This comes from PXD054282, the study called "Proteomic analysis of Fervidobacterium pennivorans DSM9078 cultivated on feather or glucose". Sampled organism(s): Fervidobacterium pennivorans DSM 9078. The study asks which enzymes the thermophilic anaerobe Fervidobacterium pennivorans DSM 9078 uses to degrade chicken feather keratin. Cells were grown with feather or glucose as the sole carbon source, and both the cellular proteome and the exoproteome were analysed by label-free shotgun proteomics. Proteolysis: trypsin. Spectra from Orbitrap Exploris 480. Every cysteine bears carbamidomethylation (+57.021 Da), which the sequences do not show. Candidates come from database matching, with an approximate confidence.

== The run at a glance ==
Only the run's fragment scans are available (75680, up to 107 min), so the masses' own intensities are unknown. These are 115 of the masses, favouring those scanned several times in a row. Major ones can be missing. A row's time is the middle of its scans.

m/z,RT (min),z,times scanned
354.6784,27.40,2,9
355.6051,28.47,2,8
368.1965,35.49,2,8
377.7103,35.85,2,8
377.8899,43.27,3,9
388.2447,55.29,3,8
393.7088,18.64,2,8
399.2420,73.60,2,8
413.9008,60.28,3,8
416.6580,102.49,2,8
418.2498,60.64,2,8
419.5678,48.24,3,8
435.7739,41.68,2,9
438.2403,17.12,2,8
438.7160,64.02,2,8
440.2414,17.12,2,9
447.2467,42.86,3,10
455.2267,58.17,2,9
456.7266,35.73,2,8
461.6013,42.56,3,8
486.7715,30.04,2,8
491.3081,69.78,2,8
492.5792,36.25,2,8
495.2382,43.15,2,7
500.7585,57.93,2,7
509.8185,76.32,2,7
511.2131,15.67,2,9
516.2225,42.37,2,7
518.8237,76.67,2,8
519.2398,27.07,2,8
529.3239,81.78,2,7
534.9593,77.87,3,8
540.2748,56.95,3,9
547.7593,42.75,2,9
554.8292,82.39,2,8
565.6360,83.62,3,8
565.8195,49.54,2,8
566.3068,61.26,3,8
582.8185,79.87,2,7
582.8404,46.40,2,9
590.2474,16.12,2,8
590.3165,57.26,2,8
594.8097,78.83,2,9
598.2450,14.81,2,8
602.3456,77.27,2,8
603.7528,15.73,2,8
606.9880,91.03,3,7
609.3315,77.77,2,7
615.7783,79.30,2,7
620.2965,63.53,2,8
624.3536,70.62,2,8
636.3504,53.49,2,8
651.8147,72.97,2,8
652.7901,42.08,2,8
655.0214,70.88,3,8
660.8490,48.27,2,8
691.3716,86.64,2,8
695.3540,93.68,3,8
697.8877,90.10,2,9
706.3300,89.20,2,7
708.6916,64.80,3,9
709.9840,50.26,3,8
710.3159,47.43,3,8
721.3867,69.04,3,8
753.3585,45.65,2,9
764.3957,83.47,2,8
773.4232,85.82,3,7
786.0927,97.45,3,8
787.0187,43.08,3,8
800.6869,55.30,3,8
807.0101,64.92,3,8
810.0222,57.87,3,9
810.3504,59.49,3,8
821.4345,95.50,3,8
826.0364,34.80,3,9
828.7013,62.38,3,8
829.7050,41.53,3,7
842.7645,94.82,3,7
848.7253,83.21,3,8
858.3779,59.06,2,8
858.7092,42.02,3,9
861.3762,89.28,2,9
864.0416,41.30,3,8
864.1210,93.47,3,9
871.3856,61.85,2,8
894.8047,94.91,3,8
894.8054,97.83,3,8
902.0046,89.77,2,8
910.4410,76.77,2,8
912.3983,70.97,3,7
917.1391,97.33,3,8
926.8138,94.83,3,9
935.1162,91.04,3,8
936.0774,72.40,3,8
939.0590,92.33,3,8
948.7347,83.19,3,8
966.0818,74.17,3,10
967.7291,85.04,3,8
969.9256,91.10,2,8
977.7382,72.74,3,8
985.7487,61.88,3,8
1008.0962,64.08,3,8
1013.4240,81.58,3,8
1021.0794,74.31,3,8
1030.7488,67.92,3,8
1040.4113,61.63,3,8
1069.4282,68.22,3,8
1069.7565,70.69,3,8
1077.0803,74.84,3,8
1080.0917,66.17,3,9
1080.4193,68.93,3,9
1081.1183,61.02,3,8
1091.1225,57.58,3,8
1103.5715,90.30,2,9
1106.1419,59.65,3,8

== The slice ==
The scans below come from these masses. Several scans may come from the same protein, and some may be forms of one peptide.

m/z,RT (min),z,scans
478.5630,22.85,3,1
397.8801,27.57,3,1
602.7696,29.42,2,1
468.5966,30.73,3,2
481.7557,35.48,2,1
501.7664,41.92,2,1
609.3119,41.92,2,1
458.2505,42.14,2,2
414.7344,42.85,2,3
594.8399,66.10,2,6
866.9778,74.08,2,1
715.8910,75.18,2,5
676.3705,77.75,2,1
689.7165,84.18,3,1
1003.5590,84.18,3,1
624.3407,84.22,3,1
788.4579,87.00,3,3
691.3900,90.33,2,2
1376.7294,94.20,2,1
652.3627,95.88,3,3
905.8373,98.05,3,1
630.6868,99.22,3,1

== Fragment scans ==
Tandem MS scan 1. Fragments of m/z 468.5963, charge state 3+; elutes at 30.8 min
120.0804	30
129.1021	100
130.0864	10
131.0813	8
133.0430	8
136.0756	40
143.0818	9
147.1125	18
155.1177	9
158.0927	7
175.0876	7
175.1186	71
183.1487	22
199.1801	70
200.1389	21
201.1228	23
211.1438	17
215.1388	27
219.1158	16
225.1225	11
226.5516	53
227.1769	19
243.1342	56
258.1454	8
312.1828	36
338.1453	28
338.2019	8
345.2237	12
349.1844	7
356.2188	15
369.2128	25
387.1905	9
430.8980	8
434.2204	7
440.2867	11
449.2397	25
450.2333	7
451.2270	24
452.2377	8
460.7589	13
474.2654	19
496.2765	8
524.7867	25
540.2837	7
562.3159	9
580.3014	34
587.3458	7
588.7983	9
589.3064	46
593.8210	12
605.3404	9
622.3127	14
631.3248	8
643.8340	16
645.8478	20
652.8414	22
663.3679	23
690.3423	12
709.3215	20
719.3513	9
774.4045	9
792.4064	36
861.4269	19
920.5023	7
Top candidate: LLEGAKETIHHR, 0.99
Protein: Serine-pyruvate aminotransferase/archaeal aspartate aminotransferase (Ferpe_0342, H9UAE0)
What each peak is: 158.09 (y1-NH3); 175.12 (y1); 199.18 (a2); 225.12 (y3^2+); 227.18 (b2); 312.18 (y2); 338.20 (b3-H2O); 356.22 (b3); 449.24 (y3); 452.24 (y7-NH3^2+); 460.76 (y7^2+); 496.28 (y8^2+); 524.79 (y9^2+); 562.32 (y4); 580.30 (y10-H2O^2+); 589.31 (y10^2+); 645.85 (y11^2+); 663.37 (y5); 774.40 (y6-H2O); 792.41 (y6); 920.50 (y7)

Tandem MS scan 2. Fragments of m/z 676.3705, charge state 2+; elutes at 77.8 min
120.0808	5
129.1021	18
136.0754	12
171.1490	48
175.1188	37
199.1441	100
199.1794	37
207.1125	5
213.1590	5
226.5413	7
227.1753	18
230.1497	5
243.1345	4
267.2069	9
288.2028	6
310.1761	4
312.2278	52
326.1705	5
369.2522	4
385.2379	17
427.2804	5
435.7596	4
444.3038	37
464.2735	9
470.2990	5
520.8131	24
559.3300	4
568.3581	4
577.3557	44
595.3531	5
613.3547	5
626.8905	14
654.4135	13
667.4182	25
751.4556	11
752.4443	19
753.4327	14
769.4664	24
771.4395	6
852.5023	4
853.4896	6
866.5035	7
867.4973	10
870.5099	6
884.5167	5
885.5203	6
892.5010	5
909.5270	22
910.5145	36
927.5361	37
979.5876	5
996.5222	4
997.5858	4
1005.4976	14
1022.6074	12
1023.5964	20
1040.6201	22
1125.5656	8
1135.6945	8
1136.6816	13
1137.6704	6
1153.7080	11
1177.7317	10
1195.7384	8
Top candidate: LLEETLELTKY, 0.50
Protein: Serine-pyruvate aminotransferase/archaeal aspartate aminotransferase (Ferpe_0342, H9UAE0), if the peptide is right
What each peak is: 136.08 (imm Y); 199.18 (a2); 227.18 (b2); 310.18 (y2); 996.52 (y8); 1125.57 (y9)

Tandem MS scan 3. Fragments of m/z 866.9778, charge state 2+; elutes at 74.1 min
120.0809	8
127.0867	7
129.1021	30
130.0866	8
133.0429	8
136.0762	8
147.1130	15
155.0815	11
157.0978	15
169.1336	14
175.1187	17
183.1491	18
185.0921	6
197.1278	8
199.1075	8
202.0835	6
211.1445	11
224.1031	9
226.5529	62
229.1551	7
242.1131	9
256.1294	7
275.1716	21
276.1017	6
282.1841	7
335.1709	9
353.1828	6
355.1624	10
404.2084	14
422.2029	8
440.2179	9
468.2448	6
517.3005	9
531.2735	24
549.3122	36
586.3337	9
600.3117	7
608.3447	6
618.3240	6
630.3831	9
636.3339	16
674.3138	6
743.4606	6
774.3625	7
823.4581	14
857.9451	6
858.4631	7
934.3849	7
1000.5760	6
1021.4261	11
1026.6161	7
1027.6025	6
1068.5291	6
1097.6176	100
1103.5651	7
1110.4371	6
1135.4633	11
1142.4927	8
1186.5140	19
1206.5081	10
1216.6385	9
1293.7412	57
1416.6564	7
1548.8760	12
Top candidate: SPGPTPVPQEILLEGAK, 0.99
Protein: Serine-pyruvate aminotransferase/archaeal aspartate aminotransferase (Ferpe_0342, H9UAE0)
What each peak is: 127.09 (int PG-CO); 129.10 (y1-H2O); 130.09 (y1-NH3); 147.11 (y1); 155.08 (int PG); 157.10 (a2); 169.13 (int PV-CO); 185.09 (b2); 197.13 (int PV); 199.11 (int PT); 224.10 (b3-H2O); 242.11 (b3); 256.13 (int GPT); 275.17 (y3); 353.18 (int PGPT); 355.16 (int PQE); 404.21 (y4); 422.20 (b5-H2O); 440.22 (b5); 468.24 (int PQEI); 517.30 (y5); 549.31 (y10^2+); 618.32 (b7-H2O); 630.38 (y6); 636.33 (b7); 743.46 (y7); 823.46 (y16^2+); 858.46 (p-NH3^2+); 1000.58 (y9); 1097.62 (y10); 1103.57 (b11); 1216.64 (b12); 1293.74 (y12); 1548.88 (y15)

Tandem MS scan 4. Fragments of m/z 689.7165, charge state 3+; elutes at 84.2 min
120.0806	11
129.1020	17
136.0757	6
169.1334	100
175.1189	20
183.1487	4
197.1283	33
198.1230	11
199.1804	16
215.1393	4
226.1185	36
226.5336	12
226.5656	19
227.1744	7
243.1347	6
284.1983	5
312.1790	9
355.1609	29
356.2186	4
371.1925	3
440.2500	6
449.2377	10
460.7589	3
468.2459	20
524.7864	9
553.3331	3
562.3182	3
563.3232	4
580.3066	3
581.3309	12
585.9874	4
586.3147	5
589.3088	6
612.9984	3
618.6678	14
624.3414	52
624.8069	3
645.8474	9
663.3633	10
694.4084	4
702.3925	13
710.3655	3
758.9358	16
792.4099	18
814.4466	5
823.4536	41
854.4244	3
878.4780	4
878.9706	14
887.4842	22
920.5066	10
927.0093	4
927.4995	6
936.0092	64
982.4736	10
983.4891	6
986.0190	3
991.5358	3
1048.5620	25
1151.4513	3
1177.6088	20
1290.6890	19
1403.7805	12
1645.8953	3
Compared with scan 1, the neutral mass is about 663.36 Da heavier. Recurring here: scan 1's y4, y5, y6, y7, y7^2+, y9^2+, y10^2+ and y11^2+.
Top candidate: PVPQEILLEGAKETIHHR, 0.99
Protein: Serine-pyruvate aminotransferase/archaeal aspartate aminotransferase (Ferpe_0342, H9UAE0)
What each peak is: 169.13 (a2); 175.12 (y1); 197.13 (b2); 198.12 (int PQ-CO); 199.18 (int IL-CO); 215.14 (int TI); 226.12 (int PQ); 227.17 (int IL); 243.13 (int EI); 312.18 (y2); 355.16 (int PQE); 356.22 (int EIL); 371.19 (int QEI); 449.24 (y3); 460.76 (y7^2+); 468.25 (int PQEI); 524.79 (y9^2+); 562.32 (y4); 580.31 (y10-H2O^2+); 581.33 (int PQEIL); 589.31 (y10^2+); 624.34 (y16^3+); 645.85 (y11^2+); 663.36 (y5); 694.41 (int PQEILL); 702.39 (y12^2+); 758.94 (y13^2+); 792.41 (y6); 814.45 (y14-H2O^2+); 823.45 (y14^2+); 878.48 (b16^2+); 878.97 (y15-NH3^2+); 887.48 (y15^2+); 920.51 (y7); 927.01 (y16-H2O^2+); 927.50 (y16-NH3^2+); 936.01 (y16^2+); 991.54 (y8); 1048.56 (y9); 1177.61 (y10); 1290.69 (y11); 1403.78 (y12); 1645.90 (y14)

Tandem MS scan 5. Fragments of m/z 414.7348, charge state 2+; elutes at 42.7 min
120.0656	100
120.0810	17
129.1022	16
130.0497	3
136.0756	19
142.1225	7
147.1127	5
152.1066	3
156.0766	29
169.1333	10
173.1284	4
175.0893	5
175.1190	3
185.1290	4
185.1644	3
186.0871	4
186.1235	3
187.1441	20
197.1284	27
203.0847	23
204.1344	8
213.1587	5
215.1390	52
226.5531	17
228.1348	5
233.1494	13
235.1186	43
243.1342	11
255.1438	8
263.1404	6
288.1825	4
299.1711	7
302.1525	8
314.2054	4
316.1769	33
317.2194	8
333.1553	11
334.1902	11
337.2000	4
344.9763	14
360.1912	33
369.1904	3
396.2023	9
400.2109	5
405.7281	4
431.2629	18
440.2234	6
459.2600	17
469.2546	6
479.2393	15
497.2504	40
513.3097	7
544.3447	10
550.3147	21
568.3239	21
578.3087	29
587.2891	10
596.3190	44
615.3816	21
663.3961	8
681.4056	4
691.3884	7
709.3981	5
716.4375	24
Top candidate: HPVYVLT, 0.95
Protein: Serine-pyruvate aminotransferase/archaeal aspartate aminotransferase (Ferpe_0342, H9UAE0)
What each peak is: 120.07 (y1); 136.08 (imm Y); 169.13 (int PV-CO); 185.16 (int VL-CO); 197.13 (int PV); 213.16 (int VL); 215.14 (y2-H2O); 233.15 (y2); 235.12 (b2); 263.14 (int VY); 314.21 (y3-H2O); 316.18 (b3-H2O); 334.19 (b3); 360.19 (int PVY); 405.73 (p-H2O^2+); 459.26 (int PVYV); 469.25 (a4); 479.24 (b4-H2O); 497.25 (b4); 568.32 (a5); 578.31 (b5-H2O); 596.32 (b5); 681.41 (a6); 691.39 (b6-H2O); 709.40 (b6)

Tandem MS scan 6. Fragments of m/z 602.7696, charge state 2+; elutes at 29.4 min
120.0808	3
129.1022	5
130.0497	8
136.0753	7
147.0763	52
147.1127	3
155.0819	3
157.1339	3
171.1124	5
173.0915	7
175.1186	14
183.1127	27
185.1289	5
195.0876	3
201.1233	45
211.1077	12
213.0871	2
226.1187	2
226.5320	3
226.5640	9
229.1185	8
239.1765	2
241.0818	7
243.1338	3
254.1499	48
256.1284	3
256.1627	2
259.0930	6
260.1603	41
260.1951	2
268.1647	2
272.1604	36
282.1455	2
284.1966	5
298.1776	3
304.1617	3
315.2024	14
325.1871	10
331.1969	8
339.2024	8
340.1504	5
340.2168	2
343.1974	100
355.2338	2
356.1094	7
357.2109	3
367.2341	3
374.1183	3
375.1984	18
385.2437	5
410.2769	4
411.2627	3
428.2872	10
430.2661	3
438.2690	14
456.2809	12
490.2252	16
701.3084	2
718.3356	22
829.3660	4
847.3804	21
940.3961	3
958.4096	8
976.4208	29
Top candidate: EVEEDLDAER, 0.99
Protein: RND superfamily exporter (Ferpe_0484, H9UAS9)
What each peak is: 175.12 (y1); 201.12 (a2); 211.11 (b2-H2O); 229.12 (b2); 304.16 (y2); 340.15 (b3-H2O); 356.11 (int EED-H2O); 374.12 (int EED); 375.20 (y3); 490.23 (y4); 701.31 (y6-NH3); 718.34 (y6); 829.37 (y7-H2O); 847.38 (y7); 958.41 (y8-H2O); 976.42 (y8)

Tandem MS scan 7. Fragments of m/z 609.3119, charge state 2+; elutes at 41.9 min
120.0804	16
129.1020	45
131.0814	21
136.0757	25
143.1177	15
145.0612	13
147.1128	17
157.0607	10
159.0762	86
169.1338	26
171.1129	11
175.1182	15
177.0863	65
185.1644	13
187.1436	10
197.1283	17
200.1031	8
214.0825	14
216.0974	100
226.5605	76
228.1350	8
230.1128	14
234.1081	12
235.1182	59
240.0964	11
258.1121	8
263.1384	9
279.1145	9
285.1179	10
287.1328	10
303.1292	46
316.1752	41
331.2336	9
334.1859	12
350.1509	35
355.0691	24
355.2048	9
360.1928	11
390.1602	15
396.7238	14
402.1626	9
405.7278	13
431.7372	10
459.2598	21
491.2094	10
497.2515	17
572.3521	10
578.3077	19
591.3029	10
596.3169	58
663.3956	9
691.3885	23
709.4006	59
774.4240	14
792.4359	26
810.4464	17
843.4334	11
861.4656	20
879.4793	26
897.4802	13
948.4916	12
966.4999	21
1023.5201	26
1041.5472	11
Against scan 5, the neutral mass is about 389.15 Da heavier. The peaks in common include that scan's b2, b3, b4, b5 and b6.
Top candidate: HPVYVLTSSGTG, 0.99
Protein: Serine-pyruvate aminotransferase/archaeal aspartate aminotransferase (Ferpe_0342, H9UAE0)
What each peak is: 136.08 (imm Y); 145.06 (int SG); 159.08 (y2-H2O); 169.13 (int PV-CO); 177.09 (y2); 197.13 (int PV); 216.10 (y3-H2O); 234.11 (y3); 235.12 (b2); 263.14 (int VY); 303.13 (y4-H2O); 316.18 (b3-H2O); 334.19 (b3); 355.20 (b6^2+); 360.19 (int PVY); 390.16 (y5-H2O); 396.72 (b7-H2O^2+); 405.73 (b7^2+); 459.26 (int PVYV); 491.21 (y6-H2O); 497.25 (b4); 578.31 (b5-H2O); 596.32 (b5); 691.39 (b6-H2O); 709.40 (b6); 792.44 (b7-H2O); 810.45 (b7); 897.48 (b8); 966.50 (b9-H2O); 1023.52 (b10-H2O)

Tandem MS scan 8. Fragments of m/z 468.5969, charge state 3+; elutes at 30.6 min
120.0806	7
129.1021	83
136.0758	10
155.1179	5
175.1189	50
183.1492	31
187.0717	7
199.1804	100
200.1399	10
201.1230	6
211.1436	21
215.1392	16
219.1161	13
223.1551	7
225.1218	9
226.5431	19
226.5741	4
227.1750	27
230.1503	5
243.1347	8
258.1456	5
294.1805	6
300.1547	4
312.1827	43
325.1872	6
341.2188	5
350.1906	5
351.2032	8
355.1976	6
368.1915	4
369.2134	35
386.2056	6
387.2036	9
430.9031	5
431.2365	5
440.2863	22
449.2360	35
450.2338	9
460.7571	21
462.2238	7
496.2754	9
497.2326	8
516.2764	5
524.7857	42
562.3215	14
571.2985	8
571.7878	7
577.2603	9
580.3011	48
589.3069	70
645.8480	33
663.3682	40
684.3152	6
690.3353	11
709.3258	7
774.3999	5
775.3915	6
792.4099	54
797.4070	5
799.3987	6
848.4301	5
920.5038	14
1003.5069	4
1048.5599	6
Same precursor as scan 1 and at about the same time. Recurring here: that scan's y5, y6, y7, y7^2+, y8^2+, y9^2+, y10^2+ and y11^2+.
Top candidate: LLEGAKETIHHR, 0.99
Protein: Serine-pyruvate aminotransferase/archaeal aspartate aminotransferase (Ferpe_0342, H9UAE0)
What each peak is: 175.12 (y1); 187.07 (int EG); 199.18 (a2); 200.14 (int AK); 215.14 (int TI); 225.12 (y3^2+); 227.18 (b2); 230.15 (int KE-CO); 243.13 (int LE); 258.15 (int KE); 300.15 (int LEG); 350.19 (y9^3+); 386.21 (int EGAK); 430.90 (y11^3+); 431.24 (y11^3+ 13C); 449.24 (y3); 460.76 (y7^2+); 496.28 (y8^2+); 516.28 (y9-NH3^2+); 524.79 (y9^2+); 562.32 (y4); 580.30 (y10-H2O^2+); 589.31 (y10^2+); 645.85 (y11^2+); 663.37 (y5); 774.40 (y6-H2O); 775.39 (y6-NH3); 792.41 (y6); 920.50 (y7); 1048.56 (y9)

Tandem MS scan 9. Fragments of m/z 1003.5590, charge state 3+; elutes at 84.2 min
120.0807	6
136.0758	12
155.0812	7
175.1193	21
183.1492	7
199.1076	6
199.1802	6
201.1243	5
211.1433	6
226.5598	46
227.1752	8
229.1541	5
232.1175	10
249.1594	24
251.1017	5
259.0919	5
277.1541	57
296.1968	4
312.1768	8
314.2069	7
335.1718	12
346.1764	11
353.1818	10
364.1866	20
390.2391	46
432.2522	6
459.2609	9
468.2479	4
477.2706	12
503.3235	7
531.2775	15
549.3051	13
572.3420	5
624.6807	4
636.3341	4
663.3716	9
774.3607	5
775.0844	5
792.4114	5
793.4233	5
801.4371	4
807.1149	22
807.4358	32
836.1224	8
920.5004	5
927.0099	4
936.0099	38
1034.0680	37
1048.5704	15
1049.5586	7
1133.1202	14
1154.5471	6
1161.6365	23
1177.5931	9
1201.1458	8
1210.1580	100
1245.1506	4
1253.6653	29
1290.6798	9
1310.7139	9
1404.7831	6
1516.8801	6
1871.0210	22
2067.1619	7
Against scan 4, the neutral mass is about 941.53 Da heavier. Shared peaks include scan 4's y2, y5, y6, y7, y9, y10, y11 and y16^2+.
Top candidate: YLLLSPGPTPVPQEILLEGAKETIHHR, 0.99
Protein: Serine-pyruvate aminotransferase/archaeal aspartate aminotransferase (Ferpe_0342, H9UAE0)
What each peak is: 136.08 (imm Y); 155.08 (int PG); 175.12 (y1); 199.11 (int PT); 199.18 (int LL-CO); 201.12 (int LS); 227.18 (int LL); 249.16 (a2); 277.15 (b2); 296.20 (int LLS-H2O); 312.18 (y2); 314.21 (int LLS); 353.18 (int PGPT); 390.24 (b3); 468.25 (int PQEI); 503.32 (b4); 549.31 (int PGPTPV); 572.34 (b5-H2O); 663.37 (y5); 792.41 (y6); 920.50 (y7); 927.01 (y16-H2O^2+); 936.01 (y16^2+); 1034.07 (y18^2+); 1048.57 (y9); 1133.12 (y20^2+); 1161.64 (y21^2+); 1177.59 (y10); 1201.15 (y22-H2O^2+); 1210.16 (y22^2+); 1245.15 (y23-NH3^2+); 1253.67 (y23^2+); 1290.68 (y11); 1516.88 (y13); 1871.02 (y16); 2067.16 (y18)

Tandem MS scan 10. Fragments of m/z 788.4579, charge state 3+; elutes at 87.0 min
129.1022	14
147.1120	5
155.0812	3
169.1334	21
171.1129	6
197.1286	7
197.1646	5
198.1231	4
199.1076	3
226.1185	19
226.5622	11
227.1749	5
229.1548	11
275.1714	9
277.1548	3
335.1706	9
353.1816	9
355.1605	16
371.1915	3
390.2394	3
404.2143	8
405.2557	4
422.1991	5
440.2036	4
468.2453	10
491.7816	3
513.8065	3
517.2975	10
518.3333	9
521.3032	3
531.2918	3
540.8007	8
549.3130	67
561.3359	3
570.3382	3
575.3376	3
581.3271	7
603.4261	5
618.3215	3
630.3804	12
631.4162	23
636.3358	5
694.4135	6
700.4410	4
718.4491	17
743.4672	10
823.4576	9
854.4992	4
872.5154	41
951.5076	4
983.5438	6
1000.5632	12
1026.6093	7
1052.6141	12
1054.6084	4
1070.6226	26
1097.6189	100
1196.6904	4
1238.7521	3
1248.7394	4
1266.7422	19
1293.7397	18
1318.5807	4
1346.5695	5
Against scan 3, the neutral mass is about 630.41 Da heavier. The peaks in common include that scan's y5, y6, y7, y9, y10, y10^2+, y12 and y16^2+. Moved by the same mass: scan 3's b3 to 872.52 (b8 here), b5 to 1070.62 (b10 here), b7 to 1266.74 (b12 here).
Top candidate: KYLLLSPGPTPVPQEILLEGAK, 0.99
Protein: Serine-pyruvate aminotransferase/archaeal aspartate aminotransferase (Ferpe_0342, H9UAE0)
What each peak is: 129.10 (y1-H2O); 147.11 (y1); 155.08 (int PG); 169.13 (int PV-CO); 171.11 (int PT-CO); 197.13 (int PV); 198.12 (int PQ-CO); 199.11 (int PT); 226.12 (int PQ); 227.17 (int LL); 275.17 (y3); 277.15 (int YL); 353.18 (int PGPT); 355.16 (int PQE); 371.19 (int QEI); 390.24 (int YLL); 404.21 (y4); 468.25 (int PQEI); 491.78 (y9-H2O^2+); 517.30 (y5); 518.33 (b4); 540.80 (y10-NH3^2+); 549.31 (y10^2+); 575.34 (b11-H2O^2+); 581.33 (int PQEIL); 603.43 (a5); 630.38 (y6); 631.42 (b5); 694.41 (int PQEILL); 700.44 (b6-H2O); 718.45 (b6); 743.47 (y7); 823.46 (y16^2+); 872.52 (b8); 983.54 (y9-NH3); 1000.56 (y9); 1052.61 (b10-H2O); 1070.62 (b10); 1097.62 (y10); 1196.69 (y11); 1238.75 (a12); 1248.74 (b12-H2O); 1266.74 (b12); 1293.74 (y12)

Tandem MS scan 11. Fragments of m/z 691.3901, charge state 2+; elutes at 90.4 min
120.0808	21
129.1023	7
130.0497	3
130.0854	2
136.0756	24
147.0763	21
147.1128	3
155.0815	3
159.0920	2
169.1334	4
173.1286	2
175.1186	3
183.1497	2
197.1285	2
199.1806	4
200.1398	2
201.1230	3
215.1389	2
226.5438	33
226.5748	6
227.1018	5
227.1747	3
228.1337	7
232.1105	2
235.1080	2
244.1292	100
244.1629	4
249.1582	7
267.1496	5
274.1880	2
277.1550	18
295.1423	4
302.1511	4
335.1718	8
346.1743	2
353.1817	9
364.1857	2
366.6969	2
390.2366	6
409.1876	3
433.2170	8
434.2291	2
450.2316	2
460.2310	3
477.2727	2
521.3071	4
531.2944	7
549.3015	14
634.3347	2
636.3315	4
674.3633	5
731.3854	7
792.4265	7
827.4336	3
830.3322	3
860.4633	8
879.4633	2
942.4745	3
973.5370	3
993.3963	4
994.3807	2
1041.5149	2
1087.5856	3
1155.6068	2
Compared with scan 9, the neutral mass is about 1626.89 Da lighter. Shared peaks include scan 9's b2 and b3. Moved by the same mass: that scan's y16 to 244.13 (y2 here).
Top candidate: YLLLSPGPTPVPQ, 0.99
Protein: Serine-pyruvate aminotransferase/archaeal aspartate aminotransferase (Ferpe_0342, H9UAE0)
What each peak is: 130.05 (y1-NH3); 136.08 (imm Y); 147.08 (y1); 155.08 (int PG); 169.13 (int PV-CO); 173.13 (int LS-CO); 197.13 (int PV); 199.18 (int LL-CO); 201.12 (int LS); 227.10 (y2-NH3); 227.17 (int LL); 244.13 (y2); 249.16 (a2); 277.16 (b2); 353.18 (int PGPT); 390.24 (b3); 450.23 (int PGPTP); 549.30 (int PGPTPV); 792.43 (y8); 879.46 (y9)

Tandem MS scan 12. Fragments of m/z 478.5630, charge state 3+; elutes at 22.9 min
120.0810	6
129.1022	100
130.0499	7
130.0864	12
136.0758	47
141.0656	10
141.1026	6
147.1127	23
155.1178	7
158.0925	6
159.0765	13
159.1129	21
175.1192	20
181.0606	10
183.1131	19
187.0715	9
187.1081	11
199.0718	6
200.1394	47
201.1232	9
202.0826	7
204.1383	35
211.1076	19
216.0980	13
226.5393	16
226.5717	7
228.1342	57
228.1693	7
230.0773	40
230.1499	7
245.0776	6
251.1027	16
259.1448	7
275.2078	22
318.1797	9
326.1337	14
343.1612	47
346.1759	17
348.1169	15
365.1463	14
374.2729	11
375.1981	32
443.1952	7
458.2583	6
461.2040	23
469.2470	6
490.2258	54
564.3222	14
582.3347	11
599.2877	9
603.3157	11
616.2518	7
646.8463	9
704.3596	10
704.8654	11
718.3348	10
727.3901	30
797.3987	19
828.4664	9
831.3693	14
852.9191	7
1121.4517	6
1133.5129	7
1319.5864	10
Relative to scan 6, this peptide measures about 229.14 Da heavier. Recurring here: that scan's y1, y3, y4 and y6. Shifted by that mass: scan 6's b2 to 458.26 (b4 here).
Top candidate: TKEVEEDLDAER, 0.90
Protein: RND superfamily exporter (Ferpe_0484, H9UAS9)
What each peak is: 158.09 (y1-NH3); 175.12 (y1); 230.15 (b2); 375.20 (y3); 458.26 (b4); 490.23 (y4); 603.32 (y5); 718.33 (y6); 831.37 (b7)

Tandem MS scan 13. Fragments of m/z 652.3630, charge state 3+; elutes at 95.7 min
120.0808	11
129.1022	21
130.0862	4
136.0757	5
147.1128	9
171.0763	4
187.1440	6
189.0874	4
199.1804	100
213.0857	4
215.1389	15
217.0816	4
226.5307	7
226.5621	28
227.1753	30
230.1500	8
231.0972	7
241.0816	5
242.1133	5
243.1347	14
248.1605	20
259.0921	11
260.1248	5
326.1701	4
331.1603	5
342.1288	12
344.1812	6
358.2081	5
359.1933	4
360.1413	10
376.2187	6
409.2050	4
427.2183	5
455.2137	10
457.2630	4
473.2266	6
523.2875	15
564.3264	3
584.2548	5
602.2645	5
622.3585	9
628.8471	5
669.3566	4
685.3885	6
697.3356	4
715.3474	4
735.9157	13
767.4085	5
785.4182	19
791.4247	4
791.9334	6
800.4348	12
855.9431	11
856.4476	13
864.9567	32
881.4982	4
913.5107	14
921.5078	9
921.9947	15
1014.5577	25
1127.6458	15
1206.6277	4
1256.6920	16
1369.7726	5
Top candidate: LLEETLELTKYVFQTK, 0.99
Protein: Serine-pyruvate aminotransferase/archaeal aspartate aminotransferase (Ferpe_0342, H9UAE0)
What each peak is: 120.08 (imm F); 129.10 (y1-H2O); 130.09 (y1-NH3); 136.08 (imm Y); 147.11 (y1); 187.14 (int TL-CO); 199.18 (a2); 213.09 (int ET-H2O); 215.14 (int TL); 227.18 (b2); 230.15 (y2-H2O); 231.10 (int ET); 241.08 (int EE-H2O); 243.13 (int LE); 248.16 (y2); 259.09 (int EE); 326.17 (int ETL-H2O); 342.13 (int EET-H2O); 344.18 (int ETL); 358.21 (y3-H2O); 359.19 (y3-NH3); 360.14 (int EET); 376.22 (y3); 457.26 (y7^2+); 473.23 (int LEET); 523.29 (y4); 564.33 (y9^2+); 622.36 (y5); 628.85 (y10^2+); 685.39 (y11^2+); 735.92 (y12^2+); 767.41 (y6-H2O); 785.42 (y6); 791.42 (y13-H2O^2+); 791.93 (y13-H2O^2+ 13C); 800.43 (y13^2+); 855.94 (y14-H2O^2+); 856.45 (y14-NH3^2+); 864.96 (y14^2+); 913.51 (y7); 1014.56 (y8); 1127.65 (y9); 1256.69 (y10); 1369.77 (y11)

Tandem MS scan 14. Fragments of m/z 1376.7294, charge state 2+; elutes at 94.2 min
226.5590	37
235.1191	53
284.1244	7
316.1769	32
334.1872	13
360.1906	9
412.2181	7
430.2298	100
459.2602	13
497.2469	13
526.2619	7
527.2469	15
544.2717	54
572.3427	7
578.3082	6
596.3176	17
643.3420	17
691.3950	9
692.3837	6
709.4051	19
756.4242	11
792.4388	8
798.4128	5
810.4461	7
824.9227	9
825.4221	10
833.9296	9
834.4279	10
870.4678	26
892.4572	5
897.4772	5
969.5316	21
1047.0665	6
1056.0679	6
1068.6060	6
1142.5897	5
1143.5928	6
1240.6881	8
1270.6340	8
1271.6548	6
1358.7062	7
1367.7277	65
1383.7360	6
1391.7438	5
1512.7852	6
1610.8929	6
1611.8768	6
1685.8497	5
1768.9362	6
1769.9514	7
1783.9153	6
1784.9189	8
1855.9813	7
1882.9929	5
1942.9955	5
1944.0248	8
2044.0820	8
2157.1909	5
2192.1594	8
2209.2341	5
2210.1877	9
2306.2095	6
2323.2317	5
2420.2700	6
Against scan 7, this peptide measures about 1534.83 Da heavier. The peaks in common include scan 7's b2, b3, b4, b5, b6, b7 and b8. Shifted by that mass: scan 7's y3 to 1768.94 (y18 here).
Top candidate: HPVYVLTSSGTGALETAVVNLVNPGEK, 0.99
Protein: Serine-pyruvate aminotransferase/archaeal aspartate aminotransferase (Ferpe_0342, H9UAE0)
What each peak is: 235.12 (b2); 284.12 (int PGE); 316.18 (b3-H2O); 334.19 (b3); 360.19 (int PVY); 412.22 (y4-H2O); 430.23 (y4); 459.26 (int PVYV); 497.25 (b4); 526.26 (y5-H2O); 527.25 (y5-NH3); 544.27 (y5); 572.34 (int PVYVL); 578.31 (b5-H2O); 596.32 (b5); 643.34 (y6); 691.40 (b6-H2O); 709.41 (b6); 756.42 (y7); 792.44 (b7-H2O); 798.41 (b16-H2O^2+); 810.45 (b7); 833.93 (b17-H2O^2+); 834.43 (b17-H2O^2+ 13C); 870.47 (y8); 892.46 (b18^2+); 897.48 (b8); 969.53 (y9); 1047.07 (b21-NH3^2+); 1068.61 (y10); 1142.59 (b11); 1143.59 (b11 13C); 1240.69 (y12); 1270.63 (b13); 1367.73 (p-H2O^2+); 1383.74 (b14); 1512.79 (b15); 1610.89 (y16); 1768.94 (y18); 1769.95 (y18 13C); 1783.92 (b18); 1784.92 (b18 13C); 1855.98 (y19); 1882.99 (b19); 1943.00 (y20); 2044.08 (y21); 2192.16 (b22-NH3); 2306.21 (b23-NH3); 2323.23 (b23); 2420.27 (b24)

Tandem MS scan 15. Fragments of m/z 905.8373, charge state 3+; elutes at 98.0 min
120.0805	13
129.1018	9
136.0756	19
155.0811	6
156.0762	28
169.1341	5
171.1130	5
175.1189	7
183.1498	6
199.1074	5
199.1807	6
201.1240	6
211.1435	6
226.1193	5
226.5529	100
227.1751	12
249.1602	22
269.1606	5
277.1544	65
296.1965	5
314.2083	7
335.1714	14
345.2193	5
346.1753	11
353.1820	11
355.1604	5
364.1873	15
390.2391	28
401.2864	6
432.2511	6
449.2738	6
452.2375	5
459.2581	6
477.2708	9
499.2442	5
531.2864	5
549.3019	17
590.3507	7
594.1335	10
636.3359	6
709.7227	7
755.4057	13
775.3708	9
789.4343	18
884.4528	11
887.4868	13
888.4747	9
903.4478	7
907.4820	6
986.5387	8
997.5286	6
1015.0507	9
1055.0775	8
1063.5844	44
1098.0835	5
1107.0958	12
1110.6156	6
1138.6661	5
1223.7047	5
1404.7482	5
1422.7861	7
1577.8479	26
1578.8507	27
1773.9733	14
Compared with scan 9, the neutral mass is about 293.17 Da lighter. Shared peaks include that scan's b2 and b3. Shifted by that mass: scan 9's y6 to 499.24 (y4 here), y9 to 755.41 (y7 here), y11 to 997.53 (y9 here), y13 to 1223.70 (y11 here), y16 to 1577.85 (y14 here).
Top candidate: YLLLSPGPTPVPQEILLEGAKETIH, 0.99
Protein: Serine-pyruvate aminotransferase/archaeal aspartate aminotransferase (Ferpe_0342, H9UAE0)
What each peak is: 136.08 (imm Y); 155.08 (int PG); 156.08 (y1); 171.11 (int PT-CO); 199.11 (int PT); 199.18 (int LL-CO); 201.12 (int LS); 226.12 (int PQ); 227.18 (int LL); 249.16 (a2); 269.16 (y2); 277.15 (b2); 296.20 (int LLS-H2O); 314.21 (int LLS); 353.18 (int PGPT); 355.16 (int PQE); 390.24 (b3); 499.24 (y4); 549.30 (int PGPTPV); 590.35 (b5); 755.41 (y7); 789.43 (y14^2+); 884.45 (y8); 887.49 (y16^2+); 986.54 (y18^2+); 997.53 (y9); 1015.05 (y19^2+); 1055.08 (y20-NH3^2+); 1063.58 (y20^2+); 1098.08 (y21-H2O^2+); 1107.10 (y21^2+); 1110.62 (y10); 1138.67 (b11); 1223.70 (y11); 1577.85 (y14); 1578.85 (y14 13C); 1773.97 (y16)

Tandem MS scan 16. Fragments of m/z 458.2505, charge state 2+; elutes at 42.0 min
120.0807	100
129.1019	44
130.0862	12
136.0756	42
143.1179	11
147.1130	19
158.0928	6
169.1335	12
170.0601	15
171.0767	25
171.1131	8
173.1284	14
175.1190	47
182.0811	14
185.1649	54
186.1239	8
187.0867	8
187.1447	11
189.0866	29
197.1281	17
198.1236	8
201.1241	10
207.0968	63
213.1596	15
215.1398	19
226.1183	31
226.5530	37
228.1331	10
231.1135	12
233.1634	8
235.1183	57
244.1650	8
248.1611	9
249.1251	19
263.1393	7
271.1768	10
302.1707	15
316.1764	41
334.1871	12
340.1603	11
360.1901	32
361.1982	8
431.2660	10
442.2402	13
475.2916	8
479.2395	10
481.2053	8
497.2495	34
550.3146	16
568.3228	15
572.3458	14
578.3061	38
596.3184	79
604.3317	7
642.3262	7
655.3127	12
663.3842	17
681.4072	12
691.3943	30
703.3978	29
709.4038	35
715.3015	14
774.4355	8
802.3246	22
Against scan 5, the neutral mass is about 87.03 Da heavier. Recurring here: scan 5's b2, b3, b4, b5 and b6. Shifted by that mass: scan 5's y1 to 207.10 (y2 here).
Top candidate: HPVYVLTS, 0.95
Protein: Serine-pyruvate aminotransferase/archaeal aspartate aminotransferase (Ferpe_0342, H9UAE0)
What each peak is: 136.08 (imm Y); 189.09 (y2-H2O); 207.10 (y2); 235.12 (b2); 249.13 (b4^2+); 302.17 (y3-H2O); 316.18 (b3-H2O); 334.19 (b3); 360.19 (int PVY); 475.29 (int VYVL); 479.24 (b4-H2O); 497.25 (b4); 568.32 (a5); 572.35 (int PVYVL); 578.31 (b5-H2O); 596.32 (b5); 681.41 (a6); 691.39 (b6-H2O); 709.40 (b6)

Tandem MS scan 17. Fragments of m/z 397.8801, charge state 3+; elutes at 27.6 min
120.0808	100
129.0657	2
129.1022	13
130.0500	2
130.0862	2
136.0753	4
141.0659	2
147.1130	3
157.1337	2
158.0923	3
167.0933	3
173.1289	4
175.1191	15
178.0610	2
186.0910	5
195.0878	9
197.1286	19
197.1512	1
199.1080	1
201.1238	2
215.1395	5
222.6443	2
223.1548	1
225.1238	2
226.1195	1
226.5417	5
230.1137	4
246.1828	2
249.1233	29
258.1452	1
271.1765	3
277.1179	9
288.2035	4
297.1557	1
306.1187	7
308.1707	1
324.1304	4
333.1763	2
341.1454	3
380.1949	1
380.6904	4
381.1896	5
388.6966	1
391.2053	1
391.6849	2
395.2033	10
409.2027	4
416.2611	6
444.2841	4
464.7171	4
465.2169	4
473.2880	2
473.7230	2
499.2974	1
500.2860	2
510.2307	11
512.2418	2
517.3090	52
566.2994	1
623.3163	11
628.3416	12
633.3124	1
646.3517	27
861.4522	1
Top candidate: FKVEEDPTVK, 0.35
Protein: Electron transport complex, RnfABCDGE type, B subunit (Ferpe_1828, H9UED6), if the peptide is right
What each peak is: 120.08 (imm F); 129.10 (y1-H2O); 130.09 (y1-NH3); 147.11 (y1); 222.64 (y4^2+); 246.18 (y2); 409.20 (y7^2+); 444.28 (y4); 464.72 (b8-H2O^2+); 465.22 (b8-NH3^2+); 473.72 (b8^2+); 633.31 (b5)

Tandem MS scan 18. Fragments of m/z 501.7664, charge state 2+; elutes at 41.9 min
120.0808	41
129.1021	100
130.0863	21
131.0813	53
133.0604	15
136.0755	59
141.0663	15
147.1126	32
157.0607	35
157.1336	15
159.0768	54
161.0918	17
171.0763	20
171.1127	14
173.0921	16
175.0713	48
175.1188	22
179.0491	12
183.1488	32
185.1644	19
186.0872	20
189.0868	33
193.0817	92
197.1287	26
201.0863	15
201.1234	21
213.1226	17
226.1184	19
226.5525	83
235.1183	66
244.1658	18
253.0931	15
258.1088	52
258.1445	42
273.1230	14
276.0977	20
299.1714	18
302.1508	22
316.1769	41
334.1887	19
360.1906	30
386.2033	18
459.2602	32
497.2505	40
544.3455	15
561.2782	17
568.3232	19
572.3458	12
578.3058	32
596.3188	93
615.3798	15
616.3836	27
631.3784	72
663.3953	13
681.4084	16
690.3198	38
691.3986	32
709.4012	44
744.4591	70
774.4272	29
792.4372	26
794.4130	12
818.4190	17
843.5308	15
Compared with scan 16, the neutral mass is about 87.03 Da heavier. Recurring here: scan 16's b2, b3, b4, b5 and b6.
Top candidate: HPVYVLTSS, 0.99
Protein: Serine-pyruvate aminotransferase/archaeal aspartate aminotransferase (Ferpe_0342, H9UAE0)
What each peak is: 136.08 (imm Y); 175.07 (y2-H2O); 193.08 (y2); 235.12 (b2); 316.18 (b3-H2O); 334.19 (b3); 360.19 (int PVY); 459.26 (int PVYV); 497.25 (b4); 568.32 (a5); 572.35 (int PVYVL); 578.31 (b5-H2O); 596.32 (b5); 681.41 (a6); 691.40 (b6-H2O); 709.40 (b6); 792.44 (b7-H2O)

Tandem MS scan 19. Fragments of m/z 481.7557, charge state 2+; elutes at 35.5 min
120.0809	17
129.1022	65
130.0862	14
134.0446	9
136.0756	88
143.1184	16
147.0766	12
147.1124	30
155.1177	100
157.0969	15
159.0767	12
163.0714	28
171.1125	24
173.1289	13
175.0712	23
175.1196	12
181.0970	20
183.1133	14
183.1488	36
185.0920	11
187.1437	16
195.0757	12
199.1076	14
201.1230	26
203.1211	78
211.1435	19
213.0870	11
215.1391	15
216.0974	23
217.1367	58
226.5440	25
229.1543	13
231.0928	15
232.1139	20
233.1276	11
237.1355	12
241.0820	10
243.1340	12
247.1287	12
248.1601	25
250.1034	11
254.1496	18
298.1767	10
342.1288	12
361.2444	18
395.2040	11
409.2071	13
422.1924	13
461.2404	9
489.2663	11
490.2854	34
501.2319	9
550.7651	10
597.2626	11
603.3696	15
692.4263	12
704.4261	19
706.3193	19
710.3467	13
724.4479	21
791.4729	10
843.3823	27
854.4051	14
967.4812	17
Top candidate: EETLELTK, 0.90
Protein: Serine-pyruvate aminotransferase/archaeal aspartate aminotransferase (Ferpe_0342, H9UAE0)
What each peak is: 129.10 (y1-H2O); 130.09 (y1-NH3); 147.11 (y1); 237.14 (y4-NH3^2+); 241.08 (b2-H2O); 248.16 (y2); 342.13 (b3-H2O); 361.24 (y3); 490.29 (y4); 603.37 (y5)

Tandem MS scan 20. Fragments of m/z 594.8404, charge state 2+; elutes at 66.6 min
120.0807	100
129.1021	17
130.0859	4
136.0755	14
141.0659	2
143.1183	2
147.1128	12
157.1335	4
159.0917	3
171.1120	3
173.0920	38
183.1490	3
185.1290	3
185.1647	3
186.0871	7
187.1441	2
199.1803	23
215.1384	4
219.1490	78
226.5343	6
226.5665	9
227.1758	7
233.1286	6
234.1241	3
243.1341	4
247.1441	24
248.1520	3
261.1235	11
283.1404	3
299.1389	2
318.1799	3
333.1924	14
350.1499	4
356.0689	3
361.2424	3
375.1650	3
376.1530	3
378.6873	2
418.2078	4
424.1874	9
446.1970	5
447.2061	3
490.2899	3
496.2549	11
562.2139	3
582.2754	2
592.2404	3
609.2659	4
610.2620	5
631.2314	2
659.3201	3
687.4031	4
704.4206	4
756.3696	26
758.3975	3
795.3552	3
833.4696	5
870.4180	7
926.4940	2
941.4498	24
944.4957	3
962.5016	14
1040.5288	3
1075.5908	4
Against scan 19, the neutral mass is about 226.17 Da heavier. Recurring here: that scan's y1, y3 and y4.
Top candidate: LLEETLELTK, 0.90
Protein: Serine-pyruvate aminotransferase/archaeal aspartate aminotransferase (Ferpe_0342, H9UAE0)
What each peak is: 129.10 (y1-H2O); 130.09 (y1-NH3); 147.11 (y1); 199.18 (a2); 227.18 (b2); 361.24 (y3); 490.29 (y4); 687.40 (y6-NH3); 704.42 (y6); 833.47 (y7); 944.50 (y8-H2O); 962.50 (y8); 1075.59 (y9)
Likely also present: FVANPYYWK [z=2] - 247.14 (b2); 318.18 (b3); 333.19 (y2); 496.25 (y3); 659.32 (y4); 756.37 (y5); 870.42 (y6); 941.45 (y7); 1040.53 (y8)

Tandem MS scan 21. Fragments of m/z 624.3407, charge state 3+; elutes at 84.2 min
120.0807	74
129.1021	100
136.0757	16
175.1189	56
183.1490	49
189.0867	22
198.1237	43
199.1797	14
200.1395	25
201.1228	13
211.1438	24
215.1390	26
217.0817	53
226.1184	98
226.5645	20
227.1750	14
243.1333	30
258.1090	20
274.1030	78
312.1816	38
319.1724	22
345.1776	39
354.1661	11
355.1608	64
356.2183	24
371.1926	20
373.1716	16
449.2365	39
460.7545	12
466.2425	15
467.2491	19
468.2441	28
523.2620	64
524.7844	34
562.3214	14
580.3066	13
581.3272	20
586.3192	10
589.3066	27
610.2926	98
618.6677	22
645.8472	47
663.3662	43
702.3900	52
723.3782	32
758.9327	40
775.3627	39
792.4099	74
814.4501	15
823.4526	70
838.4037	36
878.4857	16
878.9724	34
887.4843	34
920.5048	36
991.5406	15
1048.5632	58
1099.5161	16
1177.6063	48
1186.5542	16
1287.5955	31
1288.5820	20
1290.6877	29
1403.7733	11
Against scan 4, the neutral mass is about 196.13 Da lighter. The peaks in common include that scan's y10, y10^2+, y11, y11^2+, y12, y12^2+, y13^2+ and y15^2+.
Top candidate: PQEILLEGAKETIHHR, 0.99
Protein: Serine-pyruvate aminotransferase/archaeal aspartate aminotransferase (Ferpe_0342, H9UAE0)
What each peak is: 175.12 (y1); 198.12 (a2); 199.18 (int IL-CO); 200.14 (int AK); 215.14 (int TI); 226.12 (b2); 227.18 (int IL); 243.13 (int EI); 258.11 (int QE); 355.16 (b3); 356.22 (int EIL); 371.19 (int QEI); 449.24 (y3); 460.75 (y7^2+); 468.24 (b4); 524.78 (y9^2+); 562.32 (y4); 580.31 (y10-H2O^2+); 581.33 (b5); 589.31 (y10^2+); 618.67 (p-NH3^3+); 645.85 (y11^2+); 663.37 (y5); 702.39 (y12^2+); 758.93 (y13^2+); 792.41 (y6); 814.45 (y14-H2O^2+); 823.45 (b7); 878.49 (y15-H2O^2+); 878.97 (y15-NH3^2+); 887.48 (y15^2+); 920.50 (y7); 991.54 (y8); 1048.56 (y9); 1177.61 (y10); 1290.69 (y11); 1403.77 (y12)

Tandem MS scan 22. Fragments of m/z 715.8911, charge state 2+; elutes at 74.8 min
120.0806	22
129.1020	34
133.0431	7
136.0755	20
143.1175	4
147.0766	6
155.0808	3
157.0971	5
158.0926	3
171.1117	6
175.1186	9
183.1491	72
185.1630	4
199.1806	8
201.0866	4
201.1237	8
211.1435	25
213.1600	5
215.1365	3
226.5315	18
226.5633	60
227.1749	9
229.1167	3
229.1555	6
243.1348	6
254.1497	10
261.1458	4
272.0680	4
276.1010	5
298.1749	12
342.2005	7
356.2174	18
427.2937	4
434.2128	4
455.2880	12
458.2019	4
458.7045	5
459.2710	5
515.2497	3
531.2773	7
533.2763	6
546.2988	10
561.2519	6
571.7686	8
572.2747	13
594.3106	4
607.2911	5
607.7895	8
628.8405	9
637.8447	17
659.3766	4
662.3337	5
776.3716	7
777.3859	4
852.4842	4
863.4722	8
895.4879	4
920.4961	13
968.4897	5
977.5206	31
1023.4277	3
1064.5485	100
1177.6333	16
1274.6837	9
Top candidate: not identified

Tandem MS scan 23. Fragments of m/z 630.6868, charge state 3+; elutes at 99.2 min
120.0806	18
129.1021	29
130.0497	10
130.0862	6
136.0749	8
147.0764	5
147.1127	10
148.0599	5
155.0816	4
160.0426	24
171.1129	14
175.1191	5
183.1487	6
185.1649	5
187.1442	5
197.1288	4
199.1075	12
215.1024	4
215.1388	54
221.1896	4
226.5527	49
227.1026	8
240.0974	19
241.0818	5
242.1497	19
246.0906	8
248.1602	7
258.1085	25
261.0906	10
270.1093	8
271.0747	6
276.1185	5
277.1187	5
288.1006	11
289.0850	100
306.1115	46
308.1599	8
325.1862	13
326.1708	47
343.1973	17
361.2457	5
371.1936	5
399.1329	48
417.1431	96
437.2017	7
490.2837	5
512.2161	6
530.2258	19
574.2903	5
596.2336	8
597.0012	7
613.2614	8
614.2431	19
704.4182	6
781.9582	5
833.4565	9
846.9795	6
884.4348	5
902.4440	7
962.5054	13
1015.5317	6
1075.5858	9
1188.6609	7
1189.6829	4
Against scan 20, the neutral mass is about 701.37 Da heavier. The peaks in common include that scan's y1, y3, y4, y6, y7, y8 and y9.
Top candidate: TPEFVKLLEETLELTK, 0.90
Protein: Serine-pyruvate aminotransferase/archaeal aspartate aminotransferase (Ferpe_0342, H9UAE0)
What each peak is: 120.08 (imm F); 129.10 (y1-H2O); 130.09 (y1-NH3); 147.11 (y1); 171.11 (a2); 199.11 (b2); 248.16 (y2); 361.25 (y3); 490.28 (y4); 574.29 (b5); 597.00 (y15^3+); 704.42 (y6); 781.96 (y13^2+); 833.46 (y7); 962.51 (y8); 1075.59 (y9); 1188.66 (y10)

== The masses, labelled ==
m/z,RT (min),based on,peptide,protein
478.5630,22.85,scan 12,TKEVEEDLDAER,RND superfamily exporter (H9UAS9)
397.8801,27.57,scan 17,FKVEEDPTVK (only a guess),"Electron transport complex, RnfABCDGE type, B subunit (H9UED6), if the peptide is right"
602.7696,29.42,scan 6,EVEEDLDAER,RND superfamily exporter (H9UAS9)
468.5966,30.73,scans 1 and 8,LLEGAKETIHHR,Serine-pyruvate aminotransferase/archaeal aspartate aminotransferase (H9UAE0)
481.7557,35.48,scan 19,EETLELTK,Serine-pyruvate aminotransferase/archaeal aspartate aminotransferase (H9UAE0)
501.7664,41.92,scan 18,HPVYVLTSS,Serine-pyruvate aminotransferase/archaeal aspartate aminotransferase (H9UAE0)
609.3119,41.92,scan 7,HPVYVLTSSGTG,Serine-pyruvate aminotransferase/archaeal aspartate aminotransferase (H9UAE0)
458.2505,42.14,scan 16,HPVYVLTS,Serine-pyruvate aminotransferase/archaeal aspartate aminotransferase (H9UAE0)
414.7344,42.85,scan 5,HPVYVLT,Serine-pyruvate aminotransferase/archaeal aspartate aminotransferase (H9UAE0)
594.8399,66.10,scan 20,LLEETLELTK,Serine-pyruvate aminotransferase/archaeal aspartate aminotransferase (H9UAE0)
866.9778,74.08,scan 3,SPGPTPVPQEILLEGAK,Serine-pyruvate aminotransferase/archaeal aspartate aminotransferase (H9UAE0)
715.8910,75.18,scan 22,unlabelled,-
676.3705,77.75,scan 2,LLEETLELTKY (uncertain),"Serine-pyruvate aminotransferase/archaeal aspartate aminotransferase (H9UAE0), if the peptide is right"
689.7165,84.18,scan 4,PVPQEILLEGAKETIHHR,Serine-pyruvate aminotransferase/archaeal aspartate aminotransferase (H9UAE0)
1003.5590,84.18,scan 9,YLLLSPGPTPVPQEILLEGAKETIHHR,Serine-pyruvate aminotransferase/archaeal aspartate aminotransferase (H9UAE0)
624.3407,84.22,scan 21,PQEILLEGAKETIHHR,Serine-pyruvate aminotransferase/archaeal aspartate aminotransferase (H9UAE0)
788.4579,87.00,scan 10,KYLLLSPGPTPVPQEILLEGAK,Serine-pyruvate aminotransferase/archaeal aspartate aminotransferase (H9UAE0)
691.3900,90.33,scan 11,YLLLSPGPTPVPQ,Serine-pyruvate aminotransferase/archaeal aspartate aminotransferase (H9UAE0)
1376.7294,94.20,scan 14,HPVYVLTSSGTGALETAVVNLVNPGEK,Serine-pyruvate aminotransferase/archaeal aspartate aminotransferase (H9UAE0)
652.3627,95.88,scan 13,LLEETLELTKYVFQTK,Serine-pyruvate aminotransferase/archaeal aspartate aminotransferase (H9UAE0)
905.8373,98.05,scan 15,YLLLSPGPTPVPQEILLEGAKETIH,Serine-pyruvate aminotransferase/archaeal aspartate aminotransferase (H9UAE0)
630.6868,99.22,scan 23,TPEFVKLLEETLELTK,Serine-pyruvate aminotransferase/archaeal aspartate aminotransferase (H9UAE0)

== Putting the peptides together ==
- Scans 1, 3, 4, 5, 7, 8, 9, 10, 11, 13, 14, 15, 16, 18, 19, 20, 21 and 23: 17 peptides of Serine-pyruvate aminotransferase/archaeal aspartate aminotransferase (Ferpe_0342, H9UAE0). These scans cover residues 4-80 of its 380 residues. Scan 2 may belong here too.
- Scans 6 and 12: 2 peptides of RND superfamily exporter (Ferpe_0484, H9UAS9). These scans cover residues 683-694 of its 694 residues.